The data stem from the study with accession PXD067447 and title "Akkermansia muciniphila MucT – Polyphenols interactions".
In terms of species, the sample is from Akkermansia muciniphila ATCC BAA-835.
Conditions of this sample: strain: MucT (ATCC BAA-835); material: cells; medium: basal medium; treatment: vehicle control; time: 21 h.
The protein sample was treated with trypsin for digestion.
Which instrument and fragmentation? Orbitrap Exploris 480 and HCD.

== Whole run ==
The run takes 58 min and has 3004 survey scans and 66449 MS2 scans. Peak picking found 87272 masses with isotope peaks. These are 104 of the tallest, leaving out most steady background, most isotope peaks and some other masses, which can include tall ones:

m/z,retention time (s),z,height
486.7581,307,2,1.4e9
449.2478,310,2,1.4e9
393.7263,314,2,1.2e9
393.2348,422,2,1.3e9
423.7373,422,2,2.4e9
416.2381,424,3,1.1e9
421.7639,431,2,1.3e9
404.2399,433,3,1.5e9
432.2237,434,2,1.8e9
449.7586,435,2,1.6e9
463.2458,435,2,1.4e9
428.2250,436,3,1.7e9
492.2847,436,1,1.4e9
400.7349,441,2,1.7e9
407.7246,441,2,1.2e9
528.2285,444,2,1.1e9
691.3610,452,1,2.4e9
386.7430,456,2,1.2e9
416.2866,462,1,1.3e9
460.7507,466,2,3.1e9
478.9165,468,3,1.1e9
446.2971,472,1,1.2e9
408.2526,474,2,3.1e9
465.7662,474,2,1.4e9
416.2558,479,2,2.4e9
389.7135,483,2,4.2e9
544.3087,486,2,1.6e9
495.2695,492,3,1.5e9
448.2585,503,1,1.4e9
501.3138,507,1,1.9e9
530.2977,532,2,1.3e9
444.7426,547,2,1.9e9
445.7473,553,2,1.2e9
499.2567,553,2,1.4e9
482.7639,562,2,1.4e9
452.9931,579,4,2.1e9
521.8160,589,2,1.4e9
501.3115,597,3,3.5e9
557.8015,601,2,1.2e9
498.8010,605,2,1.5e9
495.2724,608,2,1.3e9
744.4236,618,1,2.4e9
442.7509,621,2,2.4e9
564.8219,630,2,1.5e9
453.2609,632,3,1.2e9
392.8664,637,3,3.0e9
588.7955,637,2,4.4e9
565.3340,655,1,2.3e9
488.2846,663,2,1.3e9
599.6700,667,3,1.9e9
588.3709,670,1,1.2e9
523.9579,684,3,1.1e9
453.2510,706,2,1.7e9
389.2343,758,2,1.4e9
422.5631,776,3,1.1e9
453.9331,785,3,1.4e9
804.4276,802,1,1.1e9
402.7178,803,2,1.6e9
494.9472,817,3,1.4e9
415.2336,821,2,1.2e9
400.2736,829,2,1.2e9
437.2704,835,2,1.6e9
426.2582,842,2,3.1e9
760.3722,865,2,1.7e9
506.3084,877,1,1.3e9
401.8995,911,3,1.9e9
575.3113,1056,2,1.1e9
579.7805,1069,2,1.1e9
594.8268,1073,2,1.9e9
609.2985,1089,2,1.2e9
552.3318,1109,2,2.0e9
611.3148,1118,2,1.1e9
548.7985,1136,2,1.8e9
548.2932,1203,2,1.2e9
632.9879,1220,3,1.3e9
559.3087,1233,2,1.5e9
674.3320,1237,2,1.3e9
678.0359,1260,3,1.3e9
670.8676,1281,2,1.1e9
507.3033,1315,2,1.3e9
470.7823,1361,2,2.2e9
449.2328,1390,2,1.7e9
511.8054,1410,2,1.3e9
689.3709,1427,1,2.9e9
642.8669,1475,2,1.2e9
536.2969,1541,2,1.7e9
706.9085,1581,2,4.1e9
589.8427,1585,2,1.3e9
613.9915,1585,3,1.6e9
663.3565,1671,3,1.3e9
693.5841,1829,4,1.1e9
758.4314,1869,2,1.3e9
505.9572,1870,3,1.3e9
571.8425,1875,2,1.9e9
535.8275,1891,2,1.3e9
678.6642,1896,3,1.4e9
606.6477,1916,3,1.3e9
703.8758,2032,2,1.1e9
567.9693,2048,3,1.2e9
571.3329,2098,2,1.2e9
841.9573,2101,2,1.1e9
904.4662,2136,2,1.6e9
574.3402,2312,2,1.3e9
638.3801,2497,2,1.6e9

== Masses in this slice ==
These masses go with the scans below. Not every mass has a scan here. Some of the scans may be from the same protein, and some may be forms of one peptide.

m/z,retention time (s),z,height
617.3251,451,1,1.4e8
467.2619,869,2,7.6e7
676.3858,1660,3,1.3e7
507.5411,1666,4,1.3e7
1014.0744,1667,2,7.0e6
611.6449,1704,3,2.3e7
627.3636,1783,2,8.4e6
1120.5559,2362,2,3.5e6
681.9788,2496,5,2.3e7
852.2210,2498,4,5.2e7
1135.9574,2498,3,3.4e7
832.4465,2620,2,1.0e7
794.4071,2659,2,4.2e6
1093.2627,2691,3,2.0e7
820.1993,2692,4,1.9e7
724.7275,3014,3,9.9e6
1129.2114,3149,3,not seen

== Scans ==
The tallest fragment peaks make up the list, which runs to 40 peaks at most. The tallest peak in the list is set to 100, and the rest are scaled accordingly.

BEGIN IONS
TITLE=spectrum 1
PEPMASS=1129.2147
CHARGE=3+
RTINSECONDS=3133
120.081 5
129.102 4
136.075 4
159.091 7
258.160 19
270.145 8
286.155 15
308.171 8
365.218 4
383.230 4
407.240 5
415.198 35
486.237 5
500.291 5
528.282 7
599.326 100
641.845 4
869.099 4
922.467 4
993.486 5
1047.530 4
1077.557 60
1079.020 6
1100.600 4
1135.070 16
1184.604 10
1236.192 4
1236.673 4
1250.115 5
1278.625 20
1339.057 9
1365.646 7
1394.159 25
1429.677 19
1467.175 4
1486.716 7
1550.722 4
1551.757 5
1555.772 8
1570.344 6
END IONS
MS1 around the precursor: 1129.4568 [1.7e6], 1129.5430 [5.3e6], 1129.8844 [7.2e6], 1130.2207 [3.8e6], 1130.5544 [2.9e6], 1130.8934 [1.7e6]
Fragment assignments: 641.845 y12++; 922.467 y17++; 1077.557 y20++ +PNV; 1135.070 y21++ +D; 1184.604 y22++ +V; 1250.115 y23++ +M; 1278.625 y24++ +G; 1365.646 y25++ +C[Propionamide]; 1429.677 y27++ +AG; 1550.722 y29++ +EI; 286.155 b2 +WV; 415.198 b3 +E; 528.282 b4 +I; 599.326 b5 +A; 1394.159 b25++; 258.160 a2; 120.081 F immonium; 159.091 W immonium
Best hit: WVEIAGC[Propionamide]GMVDPNVFEAVDRELGLDPGAQAR
Estimated confidence: toss-up
Runners-up: none
Source protein: Phenylalanine--tRNA ligase alpha subunit (pheS, B2UP39), if the peptide is right

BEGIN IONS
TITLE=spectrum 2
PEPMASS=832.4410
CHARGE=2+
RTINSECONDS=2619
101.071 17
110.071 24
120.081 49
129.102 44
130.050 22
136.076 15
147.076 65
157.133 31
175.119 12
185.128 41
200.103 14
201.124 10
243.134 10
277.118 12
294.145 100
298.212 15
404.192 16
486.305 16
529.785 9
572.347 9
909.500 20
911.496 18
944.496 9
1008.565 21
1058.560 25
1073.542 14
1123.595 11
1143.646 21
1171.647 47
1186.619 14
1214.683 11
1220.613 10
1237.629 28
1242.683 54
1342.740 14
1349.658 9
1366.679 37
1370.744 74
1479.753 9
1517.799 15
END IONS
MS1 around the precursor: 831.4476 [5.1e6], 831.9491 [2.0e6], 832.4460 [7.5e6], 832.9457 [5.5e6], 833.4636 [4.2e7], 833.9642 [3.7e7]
Fragment assignments: 147.076 y1 +Q; 294.145 y2 +F; 909.500 y7; 1008.565 y8 +V; 1123.595 y9 +D; 1237.629 y10 +N; 1366.679 y11 +E; 1479.753 y12 +I; 185.128 b2 +AL; 298.212 b3 +I; 911.496 b8; 1058.560 b9 +F; 529.785 b9++; 1171.647 b10 +L; 1242.683 b11 +A; 1370.744 b12 +Q; 1517.799 b13 +F; 130.050 y1-NH3; 277.118 y2-NH3; 404.192 y3-H2O; 1220.613 y10-NH3; 1349.658 y11-NH3; 157.133 a2; 1143.646 a10; 1214.683 a11; 1342.740 a12; 200.103 int(AQ); 243.134 int(IE); 101.071 Q immonium; 120.081 F immonium
Best hit: ALIENDVRFLAQFQ
Estimated confidence: near certain
Runners-up: none
Source protein: Phenylalanine--tRNA ligase alpha subunit (pheS, B2UP39)

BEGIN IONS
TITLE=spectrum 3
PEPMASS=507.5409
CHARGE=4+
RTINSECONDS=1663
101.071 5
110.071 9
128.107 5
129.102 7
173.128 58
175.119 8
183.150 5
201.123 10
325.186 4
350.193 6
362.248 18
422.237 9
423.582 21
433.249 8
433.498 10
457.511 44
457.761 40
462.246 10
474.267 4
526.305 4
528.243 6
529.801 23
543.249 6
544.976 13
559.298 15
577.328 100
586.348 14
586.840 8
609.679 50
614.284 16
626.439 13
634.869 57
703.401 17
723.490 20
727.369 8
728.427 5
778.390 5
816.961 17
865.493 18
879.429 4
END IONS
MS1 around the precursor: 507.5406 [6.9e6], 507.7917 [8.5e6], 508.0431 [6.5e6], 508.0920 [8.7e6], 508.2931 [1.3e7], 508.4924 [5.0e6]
Fragment assignments: 175.119 y1 +R; 474.267 y4 +EAV; 529.801 y9++; 586.348 y10++ +L; 634.869 y11++ +P; 423.582 y11+++; 703.401 y12++ +H; 816.961 y15++ +GGL; 544.976 y15+++; 865.493 y16++ +P; 577.328 y16+++; 433.249 y16++++; 609.679 y17+++ +P; 457.511 y17++++; 201.123 b2 +SL; 173.128 a2; 325.186 int(PGGL); 422.237 int(PPGGL); 462.246 int(PGGLH); 559.298 int(PPGGLH); 110.071 H immonium; 433.498 y16++++ isotope; 457.761 y17++++ isotope
Best hit: SLPPGGLHPLTIVRDEAVR
Estimated confidence: near certain
Runners-up: none
Source protein: Phenylalanine--tRNA ligase alpha subunit (pheS, B2UP39)

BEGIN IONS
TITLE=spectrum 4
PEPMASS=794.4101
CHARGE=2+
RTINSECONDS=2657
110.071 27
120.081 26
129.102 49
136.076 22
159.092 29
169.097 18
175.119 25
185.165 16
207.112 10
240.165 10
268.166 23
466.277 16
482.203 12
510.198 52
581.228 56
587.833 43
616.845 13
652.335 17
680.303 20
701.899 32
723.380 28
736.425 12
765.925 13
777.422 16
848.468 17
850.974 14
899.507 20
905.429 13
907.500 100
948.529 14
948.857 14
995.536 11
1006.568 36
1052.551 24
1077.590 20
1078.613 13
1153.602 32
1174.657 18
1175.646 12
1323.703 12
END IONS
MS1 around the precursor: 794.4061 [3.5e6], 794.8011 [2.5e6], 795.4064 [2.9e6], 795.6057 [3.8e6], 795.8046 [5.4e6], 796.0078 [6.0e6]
Fragment assignments: 175.119 y1 +R; 777.422 y7; 848.468 y8 +A; 995.536 y9 +F; 1052.551 y10 +G; 1153.602 y11 +T; 1323.703 y13 +GL; 120.081 F immonium; 136.076 Y immonium
Best hit: YTGLTGFAFGIGLDR
Estimated confidence: near certain
Runners-up: none
Source protein: Phenylalanine--tRNA ligase alpha subunit (pheS, B2UP39)

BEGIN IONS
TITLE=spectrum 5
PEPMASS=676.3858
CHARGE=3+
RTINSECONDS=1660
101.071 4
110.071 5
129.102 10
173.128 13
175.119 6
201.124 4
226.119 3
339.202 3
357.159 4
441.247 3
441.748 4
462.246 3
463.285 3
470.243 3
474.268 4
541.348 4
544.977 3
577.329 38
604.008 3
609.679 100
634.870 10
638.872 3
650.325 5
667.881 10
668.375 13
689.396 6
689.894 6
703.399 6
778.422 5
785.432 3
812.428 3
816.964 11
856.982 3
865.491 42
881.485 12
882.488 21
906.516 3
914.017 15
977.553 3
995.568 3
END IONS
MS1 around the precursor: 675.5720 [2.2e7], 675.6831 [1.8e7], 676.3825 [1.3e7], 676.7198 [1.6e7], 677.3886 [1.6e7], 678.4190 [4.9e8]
The same neutral mass as scan 3, in a different charge state and at about the same time. Recurring here: scan 3's y1, y4, y11++, y12++, y15++, y16++, y16+++ and y17+++.
Fragment assignments: 175.119 y1 +R; 474.268 y4 +EAV; 634.870 y11++; 703.399 y12++ +H; 816.964 y15++ +GGL; 865.491 y16++ +P; 577.329 y16+++; 914.017 y17++ +P; 609.679 y17+++; 201.124 b2 +SL; 856.982 y16-NH3++; 173.128 a2; 462.246 int(PGGLH); 110.071 H immonium
Best hit: SLPPGGLHPLTIVRDEAVR
Estimated confidence: very likely
Runners-up: none
Source protein: Phenylalanine--tRNA ligase alpha subunit (pheS, B2UP39)

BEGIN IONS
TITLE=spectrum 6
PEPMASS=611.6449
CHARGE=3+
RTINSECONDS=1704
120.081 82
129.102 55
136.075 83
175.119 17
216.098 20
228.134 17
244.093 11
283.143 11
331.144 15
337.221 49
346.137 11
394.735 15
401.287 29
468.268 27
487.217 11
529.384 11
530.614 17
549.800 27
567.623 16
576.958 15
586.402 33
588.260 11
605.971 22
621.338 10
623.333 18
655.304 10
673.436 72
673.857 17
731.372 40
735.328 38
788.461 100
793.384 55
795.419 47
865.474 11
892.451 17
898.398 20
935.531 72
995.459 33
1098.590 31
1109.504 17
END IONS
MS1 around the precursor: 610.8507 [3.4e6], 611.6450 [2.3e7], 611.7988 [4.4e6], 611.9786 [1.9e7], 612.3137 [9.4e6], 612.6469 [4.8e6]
Fragment assignments: 175.119 y1 +R; 401.287 y3 +LL; 529.384 y4 +K; 586.402 y5 +G; 673.436 y6 +S; 337.221 y6++; 788.461 y7 +D; 394.735 y7++; 935.531 y8 +F; 468.268 y8++; 1098.590 y9 +Y; 549.800 y9++; 623.333 y10++ +F; 673.857 y11++ +T; 731.372 y12++ +D; 795.419 y13++ +K; 530.614 y13+++; 244.093 b2 +NE; 487.217 b4 +KD; 588.260 b5 +T; 735.328 b6 +F; 898.398 b7 +Y; 216.098 a2; 605.971 parent-NH3+++; 120.081 F immonium; 136.075 Y immonium
Best hit: NEKDTFYFDSGKLLR
Estimated confidence: near certain
Runners-up: none
Source protein: Phenylalanine--tRNA ligase alpha subunit (pheS, B2UP39)

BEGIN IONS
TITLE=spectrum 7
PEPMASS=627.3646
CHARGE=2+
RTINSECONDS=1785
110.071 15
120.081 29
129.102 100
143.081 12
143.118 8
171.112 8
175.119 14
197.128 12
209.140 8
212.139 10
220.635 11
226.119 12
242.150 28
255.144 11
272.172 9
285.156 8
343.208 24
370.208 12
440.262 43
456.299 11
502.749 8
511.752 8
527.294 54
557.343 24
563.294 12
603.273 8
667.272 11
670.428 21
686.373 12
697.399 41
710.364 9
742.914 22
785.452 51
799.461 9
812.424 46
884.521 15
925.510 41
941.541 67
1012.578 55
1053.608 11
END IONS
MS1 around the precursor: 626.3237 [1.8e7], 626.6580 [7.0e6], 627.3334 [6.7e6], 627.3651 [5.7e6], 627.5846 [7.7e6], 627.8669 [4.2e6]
Fragment assignments: 175.119 y1 +R; 343.208 y3 +PA; 456.299 y4 +L; 557.343 y5 +T; 670.428 y6 +L; 785.452 y7 +D; 884.521 y8 +V; 941.541 y9 +G; 1012.578 y10 +A; 143.081 b2 +AA; 242.150 b3 +V; 370.208 b5 +AG; 143.118 int(AV-CO); 171.112 int(AV)
Best hit: AAVAGVDLTLPAR
Estimated confidence: near certain
Runners-up: none
Source protein: Phenylalanine--tRNA ligase alpha subunit (pheS, B2UP39)
Further peaks fit a co-eluting peptide: KM[Oxidation]FEDNKLLGNFKLDGISPAPR/4 at m/z 627.33, with 272.172 y2; 440.262 y4; 527.294 y5; 667.272 b5; 697.399 y7; 812.424 y8; 925.510 y9; 1053.608 y10

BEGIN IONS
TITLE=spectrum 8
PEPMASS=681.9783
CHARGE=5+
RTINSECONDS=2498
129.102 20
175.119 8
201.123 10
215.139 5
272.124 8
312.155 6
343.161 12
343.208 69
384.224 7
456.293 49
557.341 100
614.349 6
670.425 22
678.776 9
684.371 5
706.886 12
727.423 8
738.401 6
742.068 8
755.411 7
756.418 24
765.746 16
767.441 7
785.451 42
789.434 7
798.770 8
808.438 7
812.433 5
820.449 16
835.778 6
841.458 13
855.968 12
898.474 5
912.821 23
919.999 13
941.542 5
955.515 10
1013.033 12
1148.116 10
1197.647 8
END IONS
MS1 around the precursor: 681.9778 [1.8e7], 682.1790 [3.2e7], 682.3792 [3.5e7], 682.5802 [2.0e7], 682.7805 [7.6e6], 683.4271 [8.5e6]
Against scan 7, this peptide measures about 2152.14 Da heavier. The peaks in common include scan 7's y1, y3, y4, y5, y6, y7 and y9.
Fragment assignments: 175.119 y1 +R; 343.208 y3 +PA; 456.293 y4 +L; 557.341 y5 +T; 670.425 y6 +L; 785.451 y7 +D; 941.542 y9 +GV; 614.349 b6; 706.886 b13++; 756.418 b14++ +V; 820.449 b15++ +Q; 855.968 b16++ +A; 919.999 b17++ +Q; 955.515 b18++ +A; 1013.033 b19++ +D; 742.068 b21+++ +KA; 1148.116 b22++ +A; 765.746 b22+++; 1197.647 b23++ +V; 798.770 b23+++; 841.458 b25+++ +AG; 912.821 b27+++ +VD; 767.441 y7-H2O; 384.224 y7-H2O++; 215.139 int(IT); 272.124 int(GVD); 343.161 int(AGVD)
Best hit: KAITEALDAKLEEVQAQADKAAVAGVDLTLPAR
Estimated confidence: near certain
Runners-up: none
Source protein: Phenylalanine--tRNA ligase alpha subunit (pheS, B2UP39)

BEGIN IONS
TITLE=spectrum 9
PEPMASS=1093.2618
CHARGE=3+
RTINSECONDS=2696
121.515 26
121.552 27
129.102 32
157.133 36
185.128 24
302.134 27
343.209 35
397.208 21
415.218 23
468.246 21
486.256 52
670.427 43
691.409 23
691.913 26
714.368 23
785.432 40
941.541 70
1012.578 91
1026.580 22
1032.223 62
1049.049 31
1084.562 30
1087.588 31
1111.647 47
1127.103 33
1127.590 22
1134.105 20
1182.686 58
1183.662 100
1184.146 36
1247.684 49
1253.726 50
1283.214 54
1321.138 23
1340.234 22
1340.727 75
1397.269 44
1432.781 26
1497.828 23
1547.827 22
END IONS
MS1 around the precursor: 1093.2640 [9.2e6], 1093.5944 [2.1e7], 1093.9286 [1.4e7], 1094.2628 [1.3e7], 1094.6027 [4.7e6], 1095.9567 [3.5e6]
Relative to scan 8, this peptide measures about 128.09 Da lighter. Shared peaks include scan 8's y3, y6 and y9. Moved by the same mass: that scan's b6 to 486.256 (b5 here).
Fragment assignments: 343.209 y3 +PAR; 670.427 y6 +LTL; 941.541 y9 +GVD; 1012.578 y10 +A; 1111.647 y11 +V; 1182.686 y12 +A; 1253.726 y13 +A; 691.409 y14++ +K; 1340.234 y26++; 185.128 b2 +AI; 415.218 b4 +TE; 486.256 b5 +A; 714.368 b7 +LD; 1026.580 b10 +AKL; 397.208 b4-H2O; 468.246 b5-H2O; 157.133 a2; 1087.588 parent-NH3+++; 302.134 int(TEA); 691.913 y14++ isotope
Best hit: AITEALDAKLEEVQAQADKAAVAGVDLTLPAR
Estimated confidence: very likely
Runners-up: none
Source protein: Phenylalanine--tRNA ligase alpha subunit (pheS, B2UP39)

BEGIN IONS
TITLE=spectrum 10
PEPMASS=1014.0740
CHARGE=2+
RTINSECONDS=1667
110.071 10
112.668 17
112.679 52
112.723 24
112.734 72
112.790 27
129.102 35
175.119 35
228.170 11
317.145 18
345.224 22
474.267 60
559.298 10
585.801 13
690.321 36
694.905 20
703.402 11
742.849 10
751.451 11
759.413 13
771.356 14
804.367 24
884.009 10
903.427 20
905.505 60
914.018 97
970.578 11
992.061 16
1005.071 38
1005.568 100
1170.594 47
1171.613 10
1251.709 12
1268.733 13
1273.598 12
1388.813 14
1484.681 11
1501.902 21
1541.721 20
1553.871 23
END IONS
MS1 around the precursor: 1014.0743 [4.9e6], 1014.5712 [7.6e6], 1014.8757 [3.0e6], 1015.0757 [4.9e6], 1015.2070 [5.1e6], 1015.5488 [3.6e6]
Same neutral mass as scan 3, in a different charge state and at about the same time. The peaks in common include that scan's y1, y4 and y12++.
Fragment assignments: 175.119 y1 +R; 345.224 y3 +AV; 474.267 y4 +E; 1268.733 y11; 703.402 y12++ +H; 914.018 y17++; 759.413 b8; 1553.871 b15; 1251.709 y11-NH3; 905.505 y17-NH3++; 1005.071 parent-H2O++; 1005.568 parent-NH3++; 559.298 int(PPGGLH); 110.071 H immonium
Best hit: SLPPGGLHPLTIVRDEAVR
Estimated confidence: very likely
Runners-up: none
Source protein: Phenylalanine--tRNA ligase alpha subunit (pheS, B2UP39)

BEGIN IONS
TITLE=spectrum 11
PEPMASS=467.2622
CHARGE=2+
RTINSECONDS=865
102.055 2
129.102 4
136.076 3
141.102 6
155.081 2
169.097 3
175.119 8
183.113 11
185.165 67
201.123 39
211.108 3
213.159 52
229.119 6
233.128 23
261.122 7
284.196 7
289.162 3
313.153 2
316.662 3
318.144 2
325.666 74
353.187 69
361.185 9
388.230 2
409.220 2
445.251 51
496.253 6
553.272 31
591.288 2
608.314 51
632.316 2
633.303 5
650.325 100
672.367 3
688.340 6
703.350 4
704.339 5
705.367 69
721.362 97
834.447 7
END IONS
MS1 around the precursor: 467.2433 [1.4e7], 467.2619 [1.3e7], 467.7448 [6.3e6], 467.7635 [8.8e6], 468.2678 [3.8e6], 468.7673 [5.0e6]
Fragment assignments: 175.119 y1 +R; 409.220 y3 +AY; 496.253 y4 +S; 553.272 y5 +G; 650.325 y6 +P; 325.666 y6++; 721.362 y7 +A; 361.185 y7++; 834.447 y8 +I; 213.159 b2 +VI; 284.196 b3 +A; 632.316 y6-H2O; 633.303 y6-NH3; 316.662 y6-H2O++; 703.350 y7-H2O; 704.339 y7-NH3; 185.165 a2; 141.102 int(AP-CO); 155.081 int(PG); 169.097 int(AP); 313.153 int(APGS); 136.076 Y immonium
Best hit: VIAPGSAYR
Estimated confidence: near certain
Runners-up: none
Source protein: Phenylalanine--tRNA ligase alpha subunit (pheS, B2UP39)
Further peaks fit a co-eluting peptide: EVPYGVNR/2 at m/z 467.24, with 229.119 b2; 289.162 y2; 388.230 y3; 445.251 y4; 608.314 y5; 705.367 y6

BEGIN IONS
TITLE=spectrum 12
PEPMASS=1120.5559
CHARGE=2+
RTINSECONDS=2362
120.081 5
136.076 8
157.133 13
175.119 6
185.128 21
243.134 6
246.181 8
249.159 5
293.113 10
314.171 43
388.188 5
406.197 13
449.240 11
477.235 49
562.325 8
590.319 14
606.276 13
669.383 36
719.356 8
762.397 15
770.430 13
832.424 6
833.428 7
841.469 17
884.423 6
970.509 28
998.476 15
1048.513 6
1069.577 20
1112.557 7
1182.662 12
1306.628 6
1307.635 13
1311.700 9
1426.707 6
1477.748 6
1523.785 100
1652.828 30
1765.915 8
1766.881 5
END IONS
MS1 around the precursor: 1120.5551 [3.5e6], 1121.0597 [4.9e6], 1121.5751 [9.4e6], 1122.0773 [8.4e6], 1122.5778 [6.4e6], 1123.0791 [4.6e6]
Fragment assignments: 246.181 y2 +VK; 832.424 b6; 1306.628 b10; 120.081 F immonium; 833.428 b6 isotope
Best hit: FRPHFFPFTEPSFEIDVK
Estimated confidence: toss-up
Runners-up: none
Source protein: Phenylalanine--tRNA ligase alpha subunit (pheS, B2UP39), if the peptide is right

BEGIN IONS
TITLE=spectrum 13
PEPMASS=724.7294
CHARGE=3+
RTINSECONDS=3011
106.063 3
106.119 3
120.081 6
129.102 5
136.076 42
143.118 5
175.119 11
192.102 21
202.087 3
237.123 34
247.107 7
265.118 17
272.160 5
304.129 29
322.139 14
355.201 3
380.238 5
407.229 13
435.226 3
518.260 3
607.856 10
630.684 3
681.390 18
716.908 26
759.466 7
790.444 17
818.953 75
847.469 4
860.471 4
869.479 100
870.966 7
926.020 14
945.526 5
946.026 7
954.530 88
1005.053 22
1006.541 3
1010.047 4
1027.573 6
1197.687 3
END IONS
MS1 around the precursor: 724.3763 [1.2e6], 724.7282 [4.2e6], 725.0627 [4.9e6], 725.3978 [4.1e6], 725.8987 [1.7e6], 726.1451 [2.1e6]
Fragment assignments: 175.119 y1 +R; 759.466 y6; 380.238 y6++; 607.856 y11++; 681.390 y12++ +F; 716.908 y13++ +A; 790.444 y14++ +F; 818.953 y15++ +G; 869.479 y16++ +T; 926.020 y17++ +L; 954.530 y18++ +G; 1005.053 y19++ +T; 265.118 b2 +YT; 322.139 b3 +G; 435.226 b4 +L; 1027.573 y9-NH3; 1197.687 y11-NH3; 860.471 y16-H2O++; 945.526 y18-H2O++; 247.107 b2-H2O; 304.129 b3-H2O; 518.260 b5-H2O; 237.123 a2; 407.229 a4; 272.160 int(TGL); 120.081 F immonium; 136.076 Y immonium; 946.026 y18-H2O++ isotope
Best hit: YTGLTGFAFGIGLDRLAMIR
Estimated confidence: near certain
Runners-up: none
Source protein: Phenylalanine--tRNA ligase alpha subunit (pheS, B2UP39)

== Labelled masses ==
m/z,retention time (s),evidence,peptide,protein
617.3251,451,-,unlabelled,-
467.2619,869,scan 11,VIAPGSAYR,pheS
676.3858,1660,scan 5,SLPPGGLHPLTIVRDEAVR,pheS
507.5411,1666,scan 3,SLPPGGLHPLTIVRDEAVR,pheS
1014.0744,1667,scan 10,SLPPGGLHPLTIVRDEAVR,pheS
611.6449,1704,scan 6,NEKDTFYFDSGKLLR,pheS
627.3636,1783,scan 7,AAVAGVDLTLPAR,pheS
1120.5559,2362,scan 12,FRPHFFPFTEPSFEIDVK (uncertain),"pheS, if the peptide is right"
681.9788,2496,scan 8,KAITEALDAKLEEVQAQADKAAVAGVDLTLPAR,pheS
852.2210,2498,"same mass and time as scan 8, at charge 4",KAITEALDAKLEEVQAQADKAAVAGVDLTLPAR,pheS
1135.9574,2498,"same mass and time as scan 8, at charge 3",KAITEALDAKLEEVQAQADKAAVAGVDLTLPAR,pheS
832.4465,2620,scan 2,ALIENDVRFLAQFQ,pheS
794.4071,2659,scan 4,YTGLTGFAFGIGLDR,pheS
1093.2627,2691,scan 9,AITEALDAKLEEVQAQADKAAVAGVDLTLPAR,pheS
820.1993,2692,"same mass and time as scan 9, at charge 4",AITEALDAKLEEVQAQADKAAVAGVDLTLPAR,pheS
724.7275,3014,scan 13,YTGLTGFAFGIGLDRLAMIR,pheS
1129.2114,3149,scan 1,WVEIAGC[Propionamide]GMVDPNVFEAVDRELGLDPGAQAR (only a guess),"pheS, if the peptide is right"

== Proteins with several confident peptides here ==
- Scans 2, 3, 4, 5, 6, 7, 8, 9, 10, 11 and 13: 9 peptides of Phenylalanine--tRNA ligase alpha subunit (pheS, B2UP39). These scans cover residues 66-117, 152-166, 186-194, 301-320 and 328-341 of its 341 residues. Scans 1 and 12 may belong here too.